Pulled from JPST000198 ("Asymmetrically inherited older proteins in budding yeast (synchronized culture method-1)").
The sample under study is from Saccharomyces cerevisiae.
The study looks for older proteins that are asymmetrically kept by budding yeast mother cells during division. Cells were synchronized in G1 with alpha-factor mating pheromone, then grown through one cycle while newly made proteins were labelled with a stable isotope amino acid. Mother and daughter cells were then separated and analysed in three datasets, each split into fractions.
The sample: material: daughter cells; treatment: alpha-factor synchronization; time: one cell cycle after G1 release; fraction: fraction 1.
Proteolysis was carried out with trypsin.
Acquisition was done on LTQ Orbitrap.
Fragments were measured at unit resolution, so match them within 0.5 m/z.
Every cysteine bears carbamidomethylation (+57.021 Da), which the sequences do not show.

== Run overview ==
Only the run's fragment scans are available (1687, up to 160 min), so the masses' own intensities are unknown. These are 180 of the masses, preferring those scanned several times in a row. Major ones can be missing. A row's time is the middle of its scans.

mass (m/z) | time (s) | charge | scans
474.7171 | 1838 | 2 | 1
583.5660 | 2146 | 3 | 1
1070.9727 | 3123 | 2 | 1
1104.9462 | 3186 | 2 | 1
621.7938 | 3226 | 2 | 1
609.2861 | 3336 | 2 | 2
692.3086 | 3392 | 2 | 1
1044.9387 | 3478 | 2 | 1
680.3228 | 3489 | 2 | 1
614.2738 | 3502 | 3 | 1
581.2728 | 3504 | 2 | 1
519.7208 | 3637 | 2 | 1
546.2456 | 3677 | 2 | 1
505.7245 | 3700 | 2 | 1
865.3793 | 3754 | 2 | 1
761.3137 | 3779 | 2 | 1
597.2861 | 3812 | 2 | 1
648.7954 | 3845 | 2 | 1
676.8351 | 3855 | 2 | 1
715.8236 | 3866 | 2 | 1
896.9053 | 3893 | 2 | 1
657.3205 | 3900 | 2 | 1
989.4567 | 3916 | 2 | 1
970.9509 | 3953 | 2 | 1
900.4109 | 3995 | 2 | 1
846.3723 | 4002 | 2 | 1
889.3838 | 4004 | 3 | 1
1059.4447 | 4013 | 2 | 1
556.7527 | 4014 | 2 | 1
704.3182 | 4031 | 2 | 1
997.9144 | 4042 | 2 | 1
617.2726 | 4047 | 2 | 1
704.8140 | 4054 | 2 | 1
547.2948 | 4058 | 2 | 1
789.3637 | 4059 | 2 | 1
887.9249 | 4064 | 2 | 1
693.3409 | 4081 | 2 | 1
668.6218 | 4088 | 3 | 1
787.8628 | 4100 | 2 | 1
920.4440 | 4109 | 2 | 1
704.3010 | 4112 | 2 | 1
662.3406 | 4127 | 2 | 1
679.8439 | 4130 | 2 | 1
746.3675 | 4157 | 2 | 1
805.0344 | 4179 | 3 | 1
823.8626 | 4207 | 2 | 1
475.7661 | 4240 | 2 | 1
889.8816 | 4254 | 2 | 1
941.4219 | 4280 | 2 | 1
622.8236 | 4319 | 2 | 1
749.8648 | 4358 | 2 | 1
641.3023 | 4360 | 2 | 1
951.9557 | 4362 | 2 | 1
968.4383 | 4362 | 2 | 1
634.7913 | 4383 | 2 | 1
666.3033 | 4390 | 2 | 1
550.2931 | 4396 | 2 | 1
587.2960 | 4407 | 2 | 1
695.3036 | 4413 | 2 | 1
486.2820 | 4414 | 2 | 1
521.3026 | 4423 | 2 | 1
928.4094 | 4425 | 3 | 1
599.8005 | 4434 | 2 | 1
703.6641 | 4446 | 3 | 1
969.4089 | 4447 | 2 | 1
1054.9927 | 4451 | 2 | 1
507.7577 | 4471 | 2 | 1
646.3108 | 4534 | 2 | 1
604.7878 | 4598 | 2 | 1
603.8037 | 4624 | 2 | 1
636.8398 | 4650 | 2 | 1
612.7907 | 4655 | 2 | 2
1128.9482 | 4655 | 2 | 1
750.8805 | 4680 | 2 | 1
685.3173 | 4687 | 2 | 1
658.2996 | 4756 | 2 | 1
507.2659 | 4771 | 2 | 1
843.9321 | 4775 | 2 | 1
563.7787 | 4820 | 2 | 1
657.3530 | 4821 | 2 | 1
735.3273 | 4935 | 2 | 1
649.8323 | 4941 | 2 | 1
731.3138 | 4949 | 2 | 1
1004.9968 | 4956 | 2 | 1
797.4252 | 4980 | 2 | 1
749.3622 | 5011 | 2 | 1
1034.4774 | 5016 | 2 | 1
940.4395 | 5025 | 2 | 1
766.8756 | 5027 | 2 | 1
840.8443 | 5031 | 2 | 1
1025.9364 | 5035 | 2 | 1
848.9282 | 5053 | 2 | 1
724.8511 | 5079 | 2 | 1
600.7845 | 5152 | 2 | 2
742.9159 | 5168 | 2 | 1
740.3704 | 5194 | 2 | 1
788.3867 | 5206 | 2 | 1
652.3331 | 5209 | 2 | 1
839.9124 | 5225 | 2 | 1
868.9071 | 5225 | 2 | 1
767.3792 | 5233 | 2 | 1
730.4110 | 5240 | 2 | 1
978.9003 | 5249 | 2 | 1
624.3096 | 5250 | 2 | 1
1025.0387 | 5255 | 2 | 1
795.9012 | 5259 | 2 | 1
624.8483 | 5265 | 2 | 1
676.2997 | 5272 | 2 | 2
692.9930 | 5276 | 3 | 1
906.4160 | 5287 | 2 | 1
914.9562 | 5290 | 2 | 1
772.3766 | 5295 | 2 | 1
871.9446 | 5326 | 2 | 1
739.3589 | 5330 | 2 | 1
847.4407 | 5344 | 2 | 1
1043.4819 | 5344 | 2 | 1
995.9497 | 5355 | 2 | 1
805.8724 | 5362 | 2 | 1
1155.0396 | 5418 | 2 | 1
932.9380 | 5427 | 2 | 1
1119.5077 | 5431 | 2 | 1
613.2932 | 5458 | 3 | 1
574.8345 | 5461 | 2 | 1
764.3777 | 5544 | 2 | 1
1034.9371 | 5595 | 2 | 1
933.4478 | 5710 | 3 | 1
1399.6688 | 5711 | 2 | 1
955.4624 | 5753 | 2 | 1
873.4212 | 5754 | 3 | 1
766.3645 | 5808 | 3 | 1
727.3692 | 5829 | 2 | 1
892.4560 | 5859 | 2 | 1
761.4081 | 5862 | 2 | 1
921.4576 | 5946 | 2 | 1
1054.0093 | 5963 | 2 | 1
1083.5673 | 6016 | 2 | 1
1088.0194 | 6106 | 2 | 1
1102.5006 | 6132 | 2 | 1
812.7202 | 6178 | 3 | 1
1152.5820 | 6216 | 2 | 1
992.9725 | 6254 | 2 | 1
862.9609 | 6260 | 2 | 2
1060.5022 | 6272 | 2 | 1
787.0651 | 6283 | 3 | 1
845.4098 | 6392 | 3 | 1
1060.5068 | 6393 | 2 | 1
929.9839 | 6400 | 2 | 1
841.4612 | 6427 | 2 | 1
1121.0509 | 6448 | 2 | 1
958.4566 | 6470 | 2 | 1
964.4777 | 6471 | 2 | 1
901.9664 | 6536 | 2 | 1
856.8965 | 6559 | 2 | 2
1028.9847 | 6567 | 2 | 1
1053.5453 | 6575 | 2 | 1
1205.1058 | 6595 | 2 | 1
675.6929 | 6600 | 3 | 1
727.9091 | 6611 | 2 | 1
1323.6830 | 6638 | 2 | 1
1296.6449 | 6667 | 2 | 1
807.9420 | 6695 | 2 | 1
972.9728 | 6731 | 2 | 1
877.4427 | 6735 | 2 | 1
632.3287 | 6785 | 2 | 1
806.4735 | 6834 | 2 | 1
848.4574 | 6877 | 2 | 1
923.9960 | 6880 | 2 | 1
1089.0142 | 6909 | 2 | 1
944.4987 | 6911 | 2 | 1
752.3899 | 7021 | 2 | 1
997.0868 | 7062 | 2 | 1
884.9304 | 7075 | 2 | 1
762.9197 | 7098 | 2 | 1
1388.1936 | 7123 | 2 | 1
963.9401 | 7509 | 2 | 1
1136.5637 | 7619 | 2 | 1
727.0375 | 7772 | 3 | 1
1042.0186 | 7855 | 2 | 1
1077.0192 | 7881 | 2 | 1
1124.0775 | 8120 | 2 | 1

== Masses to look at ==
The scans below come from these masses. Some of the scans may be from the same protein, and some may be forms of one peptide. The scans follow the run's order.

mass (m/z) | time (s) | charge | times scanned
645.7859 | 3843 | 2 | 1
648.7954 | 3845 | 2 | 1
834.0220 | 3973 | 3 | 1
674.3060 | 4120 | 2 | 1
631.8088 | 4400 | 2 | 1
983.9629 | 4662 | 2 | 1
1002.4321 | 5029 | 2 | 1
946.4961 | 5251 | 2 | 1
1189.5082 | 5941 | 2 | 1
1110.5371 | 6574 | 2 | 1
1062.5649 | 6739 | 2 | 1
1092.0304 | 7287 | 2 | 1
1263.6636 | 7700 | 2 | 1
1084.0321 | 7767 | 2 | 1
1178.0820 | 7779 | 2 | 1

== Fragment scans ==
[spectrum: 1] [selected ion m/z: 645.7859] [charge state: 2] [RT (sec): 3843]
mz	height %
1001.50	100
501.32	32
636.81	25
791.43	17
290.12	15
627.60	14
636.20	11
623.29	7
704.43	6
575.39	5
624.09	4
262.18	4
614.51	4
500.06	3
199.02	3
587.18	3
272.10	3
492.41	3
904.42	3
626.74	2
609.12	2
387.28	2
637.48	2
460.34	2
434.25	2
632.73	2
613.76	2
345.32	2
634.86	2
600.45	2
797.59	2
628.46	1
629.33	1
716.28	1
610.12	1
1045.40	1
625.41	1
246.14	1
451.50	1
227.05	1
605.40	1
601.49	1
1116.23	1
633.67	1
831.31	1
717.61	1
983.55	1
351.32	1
Match: CEPLSEDDVAR (confidence 0.99)
Protein: Serine/threonine-protein phosphatase PP2A-1 catalytic subunit (PPH21, P23594) (or a close relative)
Interpreted peaks: 1001.50 (y9); 501.32 (y9^2); 636.81 (p-18^2); 791.43 (y7); 290.12 (b2); 704.43 (y6); 575.39 (y5); 262.18 (a2); 500.06 (b4); 587.18 (b5); 272.10 (b2-18); 492.41 (y9-18^2); 904.42 (y8); 387.28 (b3)

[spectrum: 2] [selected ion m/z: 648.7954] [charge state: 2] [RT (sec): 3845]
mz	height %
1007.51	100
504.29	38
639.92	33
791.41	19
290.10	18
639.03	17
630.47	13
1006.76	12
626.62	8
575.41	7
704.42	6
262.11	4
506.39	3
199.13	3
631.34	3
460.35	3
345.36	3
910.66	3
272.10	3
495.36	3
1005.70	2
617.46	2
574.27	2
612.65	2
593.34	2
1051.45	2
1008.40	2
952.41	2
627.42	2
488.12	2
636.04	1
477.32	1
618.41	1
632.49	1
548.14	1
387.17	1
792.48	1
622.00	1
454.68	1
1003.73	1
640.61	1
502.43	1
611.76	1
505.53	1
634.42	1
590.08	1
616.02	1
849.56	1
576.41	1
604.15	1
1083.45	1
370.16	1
Match: M(+15.99)TKSEQQADSR (confidence 0.30); or something unlisted (confidence 0.70)
Interpreted peaks: 1007.51 (a9); 639.92 (p-18^2); 262.11 (y2)

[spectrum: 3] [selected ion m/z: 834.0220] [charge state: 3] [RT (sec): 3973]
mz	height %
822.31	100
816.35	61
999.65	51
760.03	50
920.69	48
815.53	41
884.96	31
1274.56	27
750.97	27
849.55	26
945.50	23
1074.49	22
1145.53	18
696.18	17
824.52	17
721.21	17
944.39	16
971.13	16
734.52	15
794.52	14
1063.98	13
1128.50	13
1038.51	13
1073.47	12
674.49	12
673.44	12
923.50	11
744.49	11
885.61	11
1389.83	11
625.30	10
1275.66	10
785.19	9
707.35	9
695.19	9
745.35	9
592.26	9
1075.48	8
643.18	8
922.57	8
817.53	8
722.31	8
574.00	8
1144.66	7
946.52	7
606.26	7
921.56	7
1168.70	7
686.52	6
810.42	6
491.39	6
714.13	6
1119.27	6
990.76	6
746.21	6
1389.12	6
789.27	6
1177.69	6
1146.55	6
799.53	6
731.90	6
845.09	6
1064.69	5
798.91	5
Match: EDEEGTAATETEKADESTDGGMVK (confidence 0.99)
Protein: Protein CAJ1 (CAJ1, P39101)
Interpreted peaks: 999.65 (y20^2); 920.69 (y18^2); 884.96 (y17^2); 849.55 (y16^2); 696.18 (b13^2); 971.13 (y19^2); 734.52 (y14^2); 794.52 (y8); 1063.98 (y21^2); 1038.51 (y10); 923.50 (y9); 707.35 (y7); 643.18 (b6-18); 606.26 (y6); 491.39 (y5); 789.27 (b15^2); 731.90 (b14^2); 798.91 (y15^2)

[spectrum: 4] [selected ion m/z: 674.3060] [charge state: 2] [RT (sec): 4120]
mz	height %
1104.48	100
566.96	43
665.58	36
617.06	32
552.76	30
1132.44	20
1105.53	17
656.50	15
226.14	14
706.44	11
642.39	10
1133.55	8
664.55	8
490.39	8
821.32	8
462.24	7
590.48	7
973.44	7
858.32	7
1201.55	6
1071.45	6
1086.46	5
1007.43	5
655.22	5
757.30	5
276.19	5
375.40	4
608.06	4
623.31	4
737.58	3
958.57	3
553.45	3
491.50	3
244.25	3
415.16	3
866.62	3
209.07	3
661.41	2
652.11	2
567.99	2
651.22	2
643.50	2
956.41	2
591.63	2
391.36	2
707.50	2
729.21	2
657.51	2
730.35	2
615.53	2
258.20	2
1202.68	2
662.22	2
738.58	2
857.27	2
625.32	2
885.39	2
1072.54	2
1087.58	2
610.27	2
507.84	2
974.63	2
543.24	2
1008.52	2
Match: DKPWDTDDIDK (confidence 0.99)
Protein: KRR1 small subunit processome component (KRR1, P25586)
Interpreted peaks: 1104.48 (y9); 665.58 (p-18^2); 617.06 (y10^2); 552.76 (y9^2); 1105.53 (y9 13C); 226.14 (b2-18); 706.44 (y6); 642.39 (b5); 490.39 (y4); 821.32 (y7); 973.44 (b8); 858.32 (b7); 1201.55 (b10); 1007.43 (y8); 491.50 (y4 13C); 643.50 (b5 13C); 956.41 (b8-17); 707.50 (y6 13C); 1202.68 (b10 13C); 625.32 (b5-17); 974.63 (b8 13C); 1008.52 (y8 13C)

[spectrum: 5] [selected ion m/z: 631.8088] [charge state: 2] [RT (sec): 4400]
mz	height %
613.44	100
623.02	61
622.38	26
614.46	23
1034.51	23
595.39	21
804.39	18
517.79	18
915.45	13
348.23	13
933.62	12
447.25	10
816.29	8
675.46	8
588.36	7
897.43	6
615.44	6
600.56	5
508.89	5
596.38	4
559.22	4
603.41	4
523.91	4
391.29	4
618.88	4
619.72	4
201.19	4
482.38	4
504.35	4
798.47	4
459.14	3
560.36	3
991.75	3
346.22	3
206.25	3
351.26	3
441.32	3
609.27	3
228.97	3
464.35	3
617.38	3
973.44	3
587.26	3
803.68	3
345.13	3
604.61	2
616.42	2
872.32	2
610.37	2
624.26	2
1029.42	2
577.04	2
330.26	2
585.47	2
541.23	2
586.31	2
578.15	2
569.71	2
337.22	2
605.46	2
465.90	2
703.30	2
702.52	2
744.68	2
Match: DLTEEDIVNSK (confidence 0.99)
Protein: Serine/threonine-protein phosphatase 2B catalytic subunit A2 (CMP2, P14747)
Interpreted peaks: 623.02 (p-18^2); 1034.51 (y9); 804.39 (y7); 517.79 (y9^2); 915.45 (b8); 348.23 (y3); 933.62 (y8); 447.25 (y4); 816.29 (b7); 675.46 (y6); 588.36 (b5); 897.43 (b8-18); 201.19 (a2); 459.14 (b4); 441.32 (b4-18); 1029.42 (b9); 703.30 (b6)

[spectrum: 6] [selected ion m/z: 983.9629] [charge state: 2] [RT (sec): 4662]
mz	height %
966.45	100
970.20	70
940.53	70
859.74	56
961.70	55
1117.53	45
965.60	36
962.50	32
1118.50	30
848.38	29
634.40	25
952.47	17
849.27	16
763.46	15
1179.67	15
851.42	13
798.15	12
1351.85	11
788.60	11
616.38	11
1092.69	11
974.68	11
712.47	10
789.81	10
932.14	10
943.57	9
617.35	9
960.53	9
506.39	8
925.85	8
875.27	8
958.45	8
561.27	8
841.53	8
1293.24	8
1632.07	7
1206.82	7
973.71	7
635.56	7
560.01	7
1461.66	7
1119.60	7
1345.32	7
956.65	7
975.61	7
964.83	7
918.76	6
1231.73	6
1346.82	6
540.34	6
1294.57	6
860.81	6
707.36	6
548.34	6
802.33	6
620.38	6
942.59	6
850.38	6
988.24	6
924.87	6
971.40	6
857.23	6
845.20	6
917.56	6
Match: DIEEEGDSIPLEQSTNGK(+6.02) (confidence 0.70); or something unlisted (confidence 0.30)
Protein: Arginine--tRNA ligase, cytoplasmic (YDR341C, Q05506), if the peptide is right
Interpreted peaks: 1179.67 (y11); 1351.85 (y13); 788.60 (b7); 616.38 (b5); 1092.69 (y10); 960.53 (a9); 875.27 (b8); 1294.57 (y12); 857.23 (b8-18)

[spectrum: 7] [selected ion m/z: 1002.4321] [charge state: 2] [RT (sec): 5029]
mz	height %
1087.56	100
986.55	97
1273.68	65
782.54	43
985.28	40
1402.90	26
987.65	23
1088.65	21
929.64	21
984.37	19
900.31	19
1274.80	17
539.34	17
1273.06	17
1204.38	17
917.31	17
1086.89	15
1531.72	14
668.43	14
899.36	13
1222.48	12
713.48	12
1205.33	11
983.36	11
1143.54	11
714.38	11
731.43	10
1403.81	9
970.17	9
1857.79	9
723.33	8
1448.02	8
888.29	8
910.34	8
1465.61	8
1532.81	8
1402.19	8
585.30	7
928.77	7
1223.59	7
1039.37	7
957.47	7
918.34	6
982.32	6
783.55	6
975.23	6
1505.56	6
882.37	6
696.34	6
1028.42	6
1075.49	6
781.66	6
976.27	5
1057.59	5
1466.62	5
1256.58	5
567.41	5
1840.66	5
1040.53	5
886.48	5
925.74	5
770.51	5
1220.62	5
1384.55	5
Match: GGDNEEEWTGFNEGSLEK(+6.02) (confidence 0.99)
Protein: 27S pre-rRNA (guanosine(2922)-2'-O)-methyltransferase (SPB1, P25582)
Interpreted peaks: 1087.56 (y10); 986.55 (y9); 1273.68 (y11); 782.54 (y7); 1402.90 (y12); 987.65 (y9 13C); 1088.65 (y10 13C); 929.64 (y8); 900.31 (b8-17); 1274.80 (y11 13C); 539.34 (y5); 917.31 (b8); 1531.72 (y13); 668.43 (y6); 899.36 (b8-18); 1222.48 (b11); 731.43 (b7); 1403.81 (y12 13C); 888.29 (y15^2); 1465.61 (b13); 1532.81 (y13 13C); 585.30 (b6-17); 1223.59 (b11 13C); 918.34 (b8 13C); 783.55 (y7 13C); 1505.56 (b14-17); 1075.49 (b10); 1466.62 (b13 13C); 1256.58 (y11-17)

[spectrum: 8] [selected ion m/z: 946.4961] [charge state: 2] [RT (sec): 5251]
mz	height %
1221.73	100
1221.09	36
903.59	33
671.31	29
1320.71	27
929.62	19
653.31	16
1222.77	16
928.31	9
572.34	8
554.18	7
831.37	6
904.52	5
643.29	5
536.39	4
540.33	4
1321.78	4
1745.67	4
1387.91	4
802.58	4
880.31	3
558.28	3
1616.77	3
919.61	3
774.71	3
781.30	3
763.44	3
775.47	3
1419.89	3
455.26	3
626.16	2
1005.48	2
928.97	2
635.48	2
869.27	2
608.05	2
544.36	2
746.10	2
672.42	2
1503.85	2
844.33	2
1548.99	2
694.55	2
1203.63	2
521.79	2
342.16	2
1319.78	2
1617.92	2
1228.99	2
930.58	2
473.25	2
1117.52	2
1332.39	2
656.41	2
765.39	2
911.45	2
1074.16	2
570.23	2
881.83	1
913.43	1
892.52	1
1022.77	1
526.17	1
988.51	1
Match: TEIEVVPLTEEEQIEK(+6.02) (confidence 0.90)
Protein: 27S pre-rRNA (guanosine(2922)-2'-O)-methyltransferase (SPB1, P25582)
Interpreted peaks: 1221.73 (y10); 671.31 (b6); 1320.71 (y11); 653.31 (b6-18); 1222.77 (y10 13C); 572.34 (b5); 643.29 (a6); 1321.78 (y11 13C); 781.30 (y6); 763.44 (y6-18); 1419.89 (y12); 455.26 (b4-18); 635.48 (y5-17); 544.36 (a5); 672.42 (b6 13C)

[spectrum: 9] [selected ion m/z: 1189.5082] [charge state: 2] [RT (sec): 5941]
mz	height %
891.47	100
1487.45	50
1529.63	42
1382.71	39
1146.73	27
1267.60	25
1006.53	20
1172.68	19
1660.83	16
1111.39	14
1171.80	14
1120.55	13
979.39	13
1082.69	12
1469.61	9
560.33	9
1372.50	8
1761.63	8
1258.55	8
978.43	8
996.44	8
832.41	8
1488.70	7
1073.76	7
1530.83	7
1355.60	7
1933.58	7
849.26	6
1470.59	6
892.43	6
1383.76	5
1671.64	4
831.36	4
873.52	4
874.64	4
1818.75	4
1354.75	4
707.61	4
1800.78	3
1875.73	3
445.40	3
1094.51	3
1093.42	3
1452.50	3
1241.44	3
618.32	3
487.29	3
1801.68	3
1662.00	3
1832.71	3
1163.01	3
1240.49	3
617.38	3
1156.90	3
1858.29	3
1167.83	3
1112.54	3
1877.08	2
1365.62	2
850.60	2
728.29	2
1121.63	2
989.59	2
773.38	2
Match: VDQCNTMFDFNDPSFDIQGK (confidence 0.99)
Protein: Serine/threonine-protein phosphatase 2A 56 kDa regulatory subunit delta isoform (RTS1, P38903)
Interpreted peaks: 891.47 (y8); 1487.45 (b12); 1529.63 (y13); 1382.71 (y12); 1267.60 (y11); 1006.53 (y9); 1660.83 (y14); 1111.39 (b9); 1120.55 (y10); 979.39 (b8-17); 1082.69 (y18^2); 1469.61 (b12-18); 560.33 (y5); 1372.50 (b11); 1761.63 (y15); 1258.55 (b10); 978.43 (b8-18); 996.44 (b8); 832.41 (b7-17); 1530.83 (y13 13C); 1355.60 (b11-17); 849.26 (b7); 892.43 (y8 13C); 1383.76 (y12 13C); 1671.64 (b14); 831.36 (b7-18); 873.52 (y8-18); 1818.75 (b15); 1800.78 (b15-18); 1875.73 (y16); 445.40 (y4); 1094.51 (b9-17); 1093.42 (b9-18); 1241.44 (b10-17); 1662.00 (y14 13C); 1240.49 (b10-18); 617.38 (b5); 1112.54 (b9 13C); 1365.62 (y12-17); 1121.63 (y10 13C); 989.59 (y9-17)

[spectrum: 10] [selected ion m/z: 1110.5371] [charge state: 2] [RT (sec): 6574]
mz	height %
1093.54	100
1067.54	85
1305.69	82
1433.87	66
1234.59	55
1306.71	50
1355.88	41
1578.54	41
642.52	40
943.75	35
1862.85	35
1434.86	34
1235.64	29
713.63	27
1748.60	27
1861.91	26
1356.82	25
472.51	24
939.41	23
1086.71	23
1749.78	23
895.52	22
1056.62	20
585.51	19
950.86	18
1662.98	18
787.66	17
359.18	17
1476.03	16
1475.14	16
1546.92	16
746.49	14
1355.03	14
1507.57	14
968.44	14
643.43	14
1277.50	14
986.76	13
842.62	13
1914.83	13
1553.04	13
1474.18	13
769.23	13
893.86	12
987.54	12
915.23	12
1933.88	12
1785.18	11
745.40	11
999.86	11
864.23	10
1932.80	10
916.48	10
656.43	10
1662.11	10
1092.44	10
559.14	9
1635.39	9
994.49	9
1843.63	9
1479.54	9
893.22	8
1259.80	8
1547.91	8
Match: DDLSGADIQAMCTEAGLLALR (confidence 0.99)
Protein: 26S proteasome regulatory subunit 4 homolog (RPT2, P40327)
Interpreted peaks: 1305.69 (y12); 1433.87 (y13); 1234.59 (y11); 1306.71 (y12 13C); 1578.54 (b15); 642.52 (y6); 943.75 (y9); 1862.85 (b18 13C); 1434.86 (y13 13C); 1235.64 (y11 13C); 713.63 (y7); 1748.60 (b17); 1861.91 (b18); 472.51 (y4); 1086.71 (y10-17); 1749.78 (b17 13C); 895.52 (y17^2); 585.51 (y5); 787.66 (b8); 359.18 (y3); 1546.92 (y14); 1507.57 (b14); 968.44 (b10-18); 643.43 (y6 13C); 1277.50 (b12); 986.76 (y19-18^2 or b10); 842.62 (y8); 1914.83 (b19-18); 769.23 (b8-18); 915.23 (b9); 1933.88 (b19 13C); 1932.80 (b19); 656.43 (b7-18); 1662.11 (y15); 559.14 (b6); 1547.91 (y14 13C)

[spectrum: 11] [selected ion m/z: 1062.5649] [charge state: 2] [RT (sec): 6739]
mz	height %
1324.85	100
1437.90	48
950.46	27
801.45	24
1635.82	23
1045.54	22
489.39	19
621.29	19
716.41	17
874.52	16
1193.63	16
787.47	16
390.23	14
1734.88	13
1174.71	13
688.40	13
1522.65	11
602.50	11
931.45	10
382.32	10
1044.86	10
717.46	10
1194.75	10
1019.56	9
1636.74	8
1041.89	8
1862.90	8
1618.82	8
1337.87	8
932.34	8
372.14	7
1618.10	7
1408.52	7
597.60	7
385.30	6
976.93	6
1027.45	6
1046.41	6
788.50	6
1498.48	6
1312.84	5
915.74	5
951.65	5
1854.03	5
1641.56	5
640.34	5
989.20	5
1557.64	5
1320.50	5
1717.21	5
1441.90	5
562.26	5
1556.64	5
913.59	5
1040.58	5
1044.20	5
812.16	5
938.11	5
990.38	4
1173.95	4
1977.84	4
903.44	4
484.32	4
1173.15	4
Match: unknown

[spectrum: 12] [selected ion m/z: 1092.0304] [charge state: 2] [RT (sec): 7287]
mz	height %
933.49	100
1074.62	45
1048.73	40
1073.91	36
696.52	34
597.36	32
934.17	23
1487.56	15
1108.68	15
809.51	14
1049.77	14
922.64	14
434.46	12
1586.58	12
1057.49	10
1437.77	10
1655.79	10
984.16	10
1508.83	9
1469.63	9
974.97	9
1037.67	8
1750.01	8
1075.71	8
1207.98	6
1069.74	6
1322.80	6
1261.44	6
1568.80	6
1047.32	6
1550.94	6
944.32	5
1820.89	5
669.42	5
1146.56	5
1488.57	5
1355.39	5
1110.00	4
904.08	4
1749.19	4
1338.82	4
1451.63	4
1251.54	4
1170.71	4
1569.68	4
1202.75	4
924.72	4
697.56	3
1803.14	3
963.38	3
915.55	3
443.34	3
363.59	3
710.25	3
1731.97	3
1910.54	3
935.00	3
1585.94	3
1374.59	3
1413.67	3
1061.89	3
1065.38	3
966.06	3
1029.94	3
Match: DTTPLM(+15.99)ADDVADLIVYATSR (confidence 0.99)
Protein: NADP-dependent 3-hydroxy acid dehydrogenase (YMR226C, Q05016)
Interpreted peaks: 933.49 (y17^2); 696.52 (y6); 597.36 (y5); 1487.56 (b14); 1108.68 (y10); 809.51 (y7); 922.64 (y8); 434.46 (y4); 1586.58 (b15); 1057.49 (b10-18); 1437.77 (y13); 1655.79 (y15); 984.16 (y18^2); 1508.83 (y14); 1469.63 (b14-18); 974.97 (y18-18^2); 1037.67 (y9); 1750.01 (b16); 1322.80 (y12); 1261.44 (b12); 1568.80 (b15-18); 1820.89 (b17); 1146.56 (b11); 1488.57 (b14 13C); 1569.68 (b15-18 13C); 697.56 (y6 13C); 1731.97 (b16-18); 1374.59 (b13)

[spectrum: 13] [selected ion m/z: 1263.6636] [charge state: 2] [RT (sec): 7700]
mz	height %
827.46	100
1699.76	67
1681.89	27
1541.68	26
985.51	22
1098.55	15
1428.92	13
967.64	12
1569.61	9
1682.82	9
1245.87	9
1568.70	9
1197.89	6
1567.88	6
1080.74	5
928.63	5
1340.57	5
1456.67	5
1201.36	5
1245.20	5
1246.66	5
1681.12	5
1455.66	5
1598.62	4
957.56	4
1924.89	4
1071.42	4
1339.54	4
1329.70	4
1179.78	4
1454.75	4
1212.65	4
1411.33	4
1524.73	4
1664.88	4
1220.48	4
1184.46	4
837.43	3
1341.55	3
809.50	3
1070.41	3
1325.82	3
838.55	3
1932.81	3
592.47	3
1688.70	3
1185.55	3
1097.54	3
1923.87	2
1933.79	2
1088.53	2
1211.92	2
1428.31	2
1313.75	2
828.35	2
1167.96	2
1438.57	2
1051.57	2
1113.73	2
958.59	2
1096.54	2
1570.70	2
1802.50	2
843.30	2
Match: DYVNQLNQILQVLGTPPDETLR (confidence 0.90)
Protein: Mitogen-activated protein kinase SLT2/MPK1 (SLT2, Q00772)
Interpreted peaks: 827.46 (y7); 1699.76 (b15); 1681.89 (b15-18); 1541.68 (b13); 985.51 (y9); 1098.55 (y10); 1428.92 (b12); 967.64 (y9-18); 928.63 (y8); 957.56 (b8-18); 1071.42 (b9-17); 1329.70 (b11); 1179.78 (y11-18); 1524.73 (b13-17); 1184.46 (b10-17); 809.50 (y7-18); 1070.41 (b9-18); 1325.82 (y12); 1185.55 (b10-17 13C); 1088.53 (b9); 828.35 (y7 13C)

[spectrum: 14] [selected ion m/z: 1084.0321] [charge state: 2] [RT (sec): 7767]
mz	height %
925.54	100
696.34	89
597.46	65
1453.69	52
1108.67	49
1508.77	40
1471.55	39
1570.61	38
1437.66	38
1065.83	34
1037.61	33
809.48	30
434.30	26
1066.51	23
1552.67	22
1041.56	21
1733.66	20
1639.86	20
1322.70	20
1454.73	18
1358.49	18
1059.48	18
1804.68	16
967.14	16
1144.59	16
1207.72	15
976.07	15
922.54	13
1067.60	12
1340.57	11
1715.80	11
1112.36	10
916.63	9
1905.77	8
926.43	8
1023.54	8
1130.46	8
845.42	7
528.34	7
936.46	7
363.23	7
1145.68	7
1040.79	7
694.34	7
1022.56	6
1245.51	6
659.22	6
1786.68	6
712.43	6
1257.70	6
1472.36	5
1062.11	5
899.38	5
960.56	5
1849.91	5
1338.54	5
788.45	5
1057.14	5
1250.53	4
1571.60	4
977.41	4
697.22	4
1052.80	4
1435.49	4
Relative to scan 12, this peptide measures about 16.00 Da lighter. Recurring here: that scan's y6, y7, y8, y9, y10, y12, y13 and y14. Shifted by that mass: that scan's b11 to 1130.46, b12 to 1245.51, b13 to 1358.49, b14 to 1471.55, b15 to 1570.61.
Match: DTTPLMADDVADLIVYATSR (confidence 0.99)
Protein: NADP-dependent 3-hydroxy acid dehydrogenase (YMR226C, Q05016)
Interpreted peaks: 925.54 (y17^2); 696.34 (y6); 597.46 (y5); 1453.69 (b14-18); 1108.67 (y10); 1508.77 (y14); 1471.55 (b14); 1570.61 (b15); 1437.66 (y13); 1037.61 (y9); 809.48 (y7); 434.30 (y4); 1552.67 (b15-18); 1041.56 (b10-18); 1733.66 (b16); 1639.86 (y15); 1322.70 (y12); 1454.73 (b14-18 13C); 1358.49 (b13); 1059.48 (b10); 1804.68 (b17); 967.14 (y18-18^2); 1207.72 (y11); 976.07 (y18^2); 922.54 (y8); 1340.57 (b13-18); 1715.80 (b16-18); 1112.36 (b11-18); 916.63 (y17-18^2); 1905.77 (b18); 1130.46 (b11); 845.42 (b8); 528.34 (b5); 363.23 (y3); 1245.51 (b12); 659.22 (b6); 1786.68 (b17-18); 712.43 (b7-18); 1472.36 (b14 13C); 960.56 (b9); 1849.91 (y17); 1571.60 (b15 13C); 697.22 (y6 13C)

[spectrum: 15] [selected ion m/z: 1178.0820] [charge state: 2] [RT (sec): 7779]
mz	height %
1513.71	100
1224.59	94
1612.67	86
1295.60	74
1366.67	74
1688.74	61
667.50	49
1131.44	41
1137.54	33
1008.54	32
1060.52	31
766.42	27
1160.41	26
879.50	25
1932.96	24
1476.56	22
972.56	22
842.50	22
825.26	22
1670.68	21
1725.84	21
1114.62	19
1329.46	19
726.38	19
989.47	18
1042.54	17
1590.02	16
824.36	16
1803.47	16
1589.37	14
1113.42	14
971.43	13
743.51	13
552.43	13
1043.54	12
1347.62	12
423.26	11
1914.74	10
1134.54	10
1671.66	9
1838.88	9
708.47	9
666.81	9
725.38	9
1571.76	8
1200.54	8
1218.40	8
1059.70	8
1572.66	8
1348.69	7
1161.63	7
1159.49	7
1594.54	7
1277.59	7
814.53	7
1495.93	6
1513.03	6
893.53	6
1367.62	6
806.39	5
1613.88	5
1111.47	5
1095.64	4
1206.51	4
Match: GENTDLIVFAASEELVDEYLK (confidence 0.99)
Protein: Restriction of telomere capping protein 3 (RTC3, P38804)
Interpreted peaks: 1513.71 (y13); 1224.59 (y10); 1612.67 (y14); 1295.60 (y11); 1366.67 (y12); 1688.74 (b16); 667.50 (y5); 1131.44 (b11); 1137.54 (y9); 1008.54 (y8); 1060.52 (b10); 766.42 (y6); 879.50 (y7); 1932.96 (b18); 1476.56 (b14); 972.56 (b9-17); 842.50 (b8); 825.26 (b8-17); 1725.84 (y15); 1114.62 (b11-17); 726.38 (b7-17); 989.47 (b9); 1042.54 (b10-18); 824.36 (b8-18); 971.43 (b9-18); 743.51 (b7); 552.43 (y4); 1043.54 (b10-18 13C); 1347.62 (b13); 423.26 (y3); 1838.88 (y16); 725.38 (b7-18); 1571.76 (b15-18); 1200.54 (b12-18); 1277.59 (y11-18); 814.53 (a8); 1367.62 (y12 13C); 1206.51 (y10-18)

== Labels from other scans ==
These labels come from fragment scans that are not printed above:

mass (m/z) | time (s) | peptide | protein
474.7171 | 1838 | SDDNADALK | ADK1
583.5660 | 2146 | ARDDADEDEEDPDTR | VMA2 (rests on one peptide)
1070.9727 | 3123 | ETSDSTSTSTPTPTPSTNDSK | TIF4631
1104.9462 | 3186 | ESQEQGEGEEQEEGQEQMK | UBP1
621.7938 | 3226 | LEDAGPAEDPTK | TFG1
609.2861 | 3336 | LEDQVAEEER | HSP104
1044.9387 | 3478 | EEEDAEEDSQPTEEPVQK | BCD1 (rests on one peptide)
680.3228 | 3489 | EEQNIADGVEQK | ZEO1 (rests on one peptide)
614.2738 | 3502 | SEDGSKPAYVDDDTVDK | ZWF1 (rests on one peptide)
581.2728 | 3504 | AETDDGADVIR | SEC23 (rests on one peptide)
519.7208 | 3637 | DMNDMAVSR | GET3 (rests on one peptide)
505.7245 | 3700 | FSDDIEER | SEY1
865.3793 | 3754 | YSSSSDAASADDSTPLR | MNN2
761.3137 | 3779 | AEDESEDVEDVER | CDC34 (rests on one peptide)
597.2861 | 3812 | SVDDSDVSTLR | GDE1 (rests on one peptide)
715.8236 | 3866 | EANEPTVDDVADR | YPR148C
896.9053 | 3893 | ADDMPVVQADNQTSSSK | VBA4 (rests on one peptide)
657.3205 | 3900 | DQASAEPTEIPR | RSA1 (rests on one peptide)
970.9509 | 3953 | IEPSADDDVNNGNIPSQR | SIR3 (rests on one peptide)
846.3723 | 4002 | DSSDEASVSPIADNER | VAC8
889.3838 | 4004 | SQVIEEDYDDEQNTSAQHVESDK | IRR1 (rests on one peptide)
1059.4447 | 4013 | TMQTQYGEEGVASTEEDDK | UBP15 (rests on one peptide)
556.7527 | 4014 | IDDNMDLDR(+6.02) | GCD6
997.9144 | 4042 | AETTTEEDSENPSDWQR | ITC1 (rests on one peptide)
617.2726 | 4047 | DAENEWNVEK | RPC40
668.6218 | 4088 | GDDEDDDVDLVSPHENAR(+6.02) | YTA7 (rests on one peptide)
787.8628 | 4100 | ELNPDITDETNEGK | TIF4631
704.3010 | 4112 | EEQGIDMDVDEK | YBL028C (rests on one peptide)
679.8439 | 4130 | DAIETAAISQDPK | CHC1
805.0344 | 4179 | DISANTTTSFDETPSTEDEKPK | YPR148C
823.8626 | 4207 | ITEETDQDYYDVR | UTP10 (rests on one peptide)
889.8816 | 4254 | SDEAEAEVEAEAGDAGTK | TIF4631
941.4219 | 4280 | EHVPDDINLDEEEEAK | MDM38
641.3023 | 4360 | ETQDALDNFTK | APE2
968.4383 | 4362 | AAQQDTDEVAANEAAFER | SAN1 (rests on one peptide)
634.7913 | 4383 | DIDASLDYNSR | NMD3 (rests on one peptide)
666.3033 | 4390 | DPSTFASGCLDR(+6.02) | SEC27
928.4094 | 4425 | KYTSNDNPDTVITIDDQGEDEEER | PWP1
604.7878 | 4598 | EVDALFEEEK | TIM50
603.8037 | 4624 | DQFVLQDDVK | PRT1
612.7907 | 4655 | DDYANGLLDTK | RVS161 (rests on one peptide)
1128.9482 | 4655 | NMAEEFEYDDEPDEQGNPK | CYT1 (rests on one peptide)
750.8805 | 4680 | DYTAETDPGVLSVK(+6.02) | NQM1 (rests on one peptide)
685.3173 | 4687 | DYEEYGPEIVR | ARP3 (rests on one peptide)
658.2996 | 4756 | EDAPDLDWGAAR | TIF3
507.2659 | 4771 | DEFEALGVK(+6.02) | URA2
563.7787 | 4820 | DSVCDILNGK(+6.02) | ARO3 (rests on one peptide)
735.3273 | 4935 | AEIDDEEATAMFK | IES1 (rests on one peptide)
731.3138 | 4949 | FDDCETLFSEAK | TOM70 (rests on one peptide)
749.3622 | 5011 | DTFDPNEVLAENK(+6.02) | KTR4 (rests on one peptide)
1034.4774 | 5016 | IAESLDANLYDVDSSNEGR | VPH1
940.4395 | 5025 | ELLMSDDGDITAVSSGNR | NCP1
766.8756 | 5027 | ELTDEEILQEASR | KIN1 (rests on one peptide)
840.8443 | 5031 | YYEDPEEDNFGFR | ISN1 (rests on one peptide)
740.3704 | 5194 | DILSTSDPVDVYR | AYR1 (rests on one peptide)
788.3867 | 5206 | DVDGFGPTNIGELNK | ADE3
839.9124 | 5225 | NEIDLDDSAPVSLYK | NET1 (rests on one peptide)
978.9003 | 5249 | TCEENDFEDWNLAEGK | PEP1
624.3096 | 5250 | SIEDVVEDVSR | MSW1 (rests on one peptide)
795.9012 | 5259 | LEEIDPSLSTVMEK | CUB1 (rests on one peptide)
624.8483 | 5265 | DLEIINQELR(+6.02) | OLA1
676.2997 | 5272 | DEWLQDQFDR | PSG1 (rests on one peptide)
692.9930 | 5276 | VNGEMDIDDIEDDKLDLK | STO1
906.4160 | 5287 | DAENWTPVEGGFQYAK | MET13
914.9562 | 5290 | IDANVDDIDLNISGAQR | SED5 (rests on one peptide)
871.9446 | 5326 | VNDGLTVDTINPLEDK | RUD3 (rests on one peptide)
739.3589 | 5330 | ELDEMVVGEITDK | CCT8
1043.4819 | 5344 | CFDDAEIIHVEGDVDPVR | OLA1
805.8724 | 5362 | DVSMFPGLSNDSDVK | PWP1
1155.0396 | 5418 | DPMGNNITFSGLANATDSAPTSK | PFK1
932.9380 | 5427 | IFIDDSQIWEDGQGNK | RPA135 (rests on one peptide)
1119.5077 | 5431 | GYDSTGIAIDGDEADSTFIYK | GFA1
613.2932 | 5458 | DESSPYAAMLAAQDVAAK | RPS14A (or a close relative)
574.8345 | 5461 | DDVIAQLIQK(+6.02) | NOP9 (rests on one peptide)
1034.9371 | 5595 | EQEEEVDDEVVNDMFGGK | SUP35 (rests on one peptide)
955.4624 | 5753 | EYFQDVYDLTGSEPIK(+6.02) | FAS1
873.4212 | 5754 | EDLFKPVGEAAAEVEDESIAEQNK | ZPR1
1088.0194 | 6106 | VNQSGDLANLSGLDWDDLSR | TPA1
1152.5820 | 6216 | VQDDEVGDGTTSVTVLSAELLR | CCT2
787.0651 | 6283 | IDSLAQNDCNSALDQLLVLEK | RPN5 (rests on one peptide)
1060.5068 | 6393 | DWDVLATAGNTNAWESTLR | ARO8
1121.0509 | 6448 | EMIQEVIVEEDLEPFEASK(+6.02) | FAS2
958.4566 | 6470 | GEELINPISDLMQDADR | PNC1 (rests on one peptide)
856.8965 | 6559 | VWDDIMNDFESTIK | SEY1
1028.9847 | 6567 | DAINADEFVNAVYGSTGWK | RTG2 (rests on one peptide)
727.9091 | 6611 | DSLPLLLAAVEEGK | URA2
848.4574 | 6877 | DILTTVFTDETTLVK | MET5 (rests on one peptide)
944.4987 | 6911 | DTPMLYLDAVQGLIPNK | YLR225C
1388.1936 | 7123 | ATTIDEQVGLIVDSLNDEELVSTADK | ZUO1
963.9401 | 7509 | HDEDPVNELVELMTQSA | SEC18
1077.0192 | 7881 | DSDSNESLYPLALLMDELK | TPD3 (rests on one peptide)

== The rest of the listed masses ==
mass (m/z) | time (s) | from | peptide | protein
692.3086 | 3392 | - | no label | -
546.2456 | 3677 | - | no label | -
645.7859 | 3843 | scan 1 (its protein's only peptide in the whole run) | CEPLSEDDVAR | PPH21 (or a close relative) (rests on one peptide)
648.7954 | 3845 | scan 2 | M(+15.99)TKSEQQADSR (only a guess) | -
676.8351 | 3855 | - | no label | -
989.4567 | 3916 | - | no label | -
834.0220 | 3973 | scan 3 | EDEEGTAATETEKADESTDGGMVK | CAJ1
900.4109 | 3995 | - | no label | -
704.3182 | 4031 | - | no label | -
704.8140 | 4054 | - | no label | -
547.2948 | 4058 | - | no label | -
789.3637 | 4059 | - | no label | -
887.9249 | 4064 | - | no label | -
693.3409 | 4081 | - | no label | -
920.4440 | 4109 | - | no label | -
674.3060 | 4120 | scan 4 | DKPWDTDDIDK | KRR1
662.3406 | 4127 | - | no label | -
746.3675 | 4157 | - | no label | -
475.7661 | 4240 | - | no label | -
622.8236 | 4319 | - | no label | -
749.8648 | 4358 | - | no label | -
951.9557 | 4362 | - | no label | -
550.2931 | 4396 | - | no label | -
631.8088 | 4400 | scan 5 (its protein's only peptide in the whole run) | DLTEEDIVNSK | CMP2 (rests on one peptide)
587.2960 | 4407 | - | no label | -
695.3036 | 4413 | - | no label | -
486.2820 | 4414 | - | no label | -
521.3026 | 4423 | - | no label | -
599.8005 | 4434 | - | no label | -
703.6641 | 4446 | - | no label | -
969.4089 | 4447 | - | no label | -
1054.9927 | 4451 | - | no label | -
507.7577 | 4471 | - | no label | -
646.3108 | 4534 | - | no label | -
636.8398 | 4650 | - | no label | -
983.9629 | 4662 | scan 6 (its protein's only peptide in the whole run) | DIEEEGDSIPLEQSTNGK(+6.02) (uncertain) | YDR341C, if the peptide is right (rests on one peptide)
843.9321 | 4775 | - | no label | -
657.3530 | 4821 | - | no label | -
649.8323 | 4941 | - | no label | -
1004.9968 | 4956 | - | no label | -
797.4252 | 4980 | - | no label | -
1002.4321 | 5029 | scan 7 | GGDNEEEWTGFNEGSLEK(+6.02) | SPB1
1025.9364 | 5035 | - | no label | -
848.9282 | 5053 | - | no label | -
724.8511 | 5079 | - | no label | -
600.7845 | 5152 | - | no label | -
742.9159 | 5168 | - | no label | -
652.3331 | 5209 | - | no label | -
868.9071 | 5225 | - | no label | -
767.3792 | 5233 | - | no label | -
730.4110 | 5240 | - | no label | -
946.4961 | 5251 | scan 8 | TEIEVVPLTEEEQIEK(+6.02) | SPB1
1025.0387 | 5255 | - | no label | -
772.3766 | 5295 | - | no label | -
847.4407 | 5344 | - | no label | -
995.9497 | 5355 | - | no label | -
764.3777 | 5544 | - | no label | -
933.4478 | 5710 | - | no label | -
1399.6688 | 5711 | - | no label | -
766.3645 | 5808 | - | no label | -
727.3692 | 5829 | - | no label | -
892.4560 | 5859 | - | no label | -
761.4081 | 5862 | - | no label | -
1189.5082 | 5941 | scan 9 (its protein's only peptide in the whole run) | VDQCNTMFDFNDPSFDIQGK | RTS1 (rests on one peptide)
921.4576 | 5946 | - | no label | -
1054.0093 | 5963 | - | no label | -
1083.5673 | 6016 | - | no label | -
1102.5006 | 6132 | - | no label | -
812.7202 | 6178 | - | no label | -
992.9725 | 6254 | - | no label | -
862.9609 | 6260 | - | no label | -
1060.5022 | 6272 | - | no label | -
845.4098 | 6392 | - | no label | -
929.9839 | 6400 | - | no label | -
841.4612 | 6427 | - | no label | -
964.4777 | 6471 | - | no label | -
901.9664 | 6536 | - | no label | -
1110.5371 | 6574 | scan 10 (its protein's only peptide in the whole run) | DDLSGADIQAMCTEAGLLALR | RPT2 (rests on one peptide)
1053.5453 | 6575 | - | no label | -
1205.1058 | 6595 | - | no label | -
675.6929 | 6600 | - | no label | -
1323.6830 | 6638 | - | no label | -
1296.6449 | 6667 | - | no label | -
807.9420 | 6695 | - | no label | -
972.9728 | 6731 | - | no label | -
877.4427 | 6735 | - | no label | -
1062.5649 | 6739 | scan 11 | no label | -
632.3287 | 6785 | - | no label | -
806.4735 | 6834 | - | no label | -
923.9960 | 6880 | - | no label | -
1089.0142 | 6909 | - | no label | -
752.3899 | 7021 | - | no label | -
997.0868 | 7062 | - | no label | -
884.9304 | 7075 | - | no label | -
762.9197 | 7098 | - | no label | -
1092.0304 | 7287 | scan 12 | DTTPLM(+15.99)ADDVADLIVYATSR | YMR226C
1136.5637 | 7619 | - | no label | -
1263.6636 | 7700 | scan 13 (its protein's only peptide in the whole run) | DYVNQLNQILQVLGTPPDETLR | SLT2 (rests on one peptide)
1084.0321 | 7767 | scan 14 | DTTPLMADDVADLIVYATSR | YMR226C
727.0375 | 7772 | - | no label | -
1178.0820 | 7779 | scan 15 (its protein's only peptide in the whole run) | GENTDLIVFAASEELVDEYLK | RTC3 (rests on one peptide)
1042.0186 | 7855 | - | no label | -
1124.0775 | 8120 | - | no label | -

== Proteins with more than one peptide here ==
- Scans 7 and 8: 2 peptides of 27S pre-rRNA (guanosine(2922)-2'-O)-methyltransferase (SPB1, P25582). These scans cover residues 339-354 and 491-508 of its 841 residues.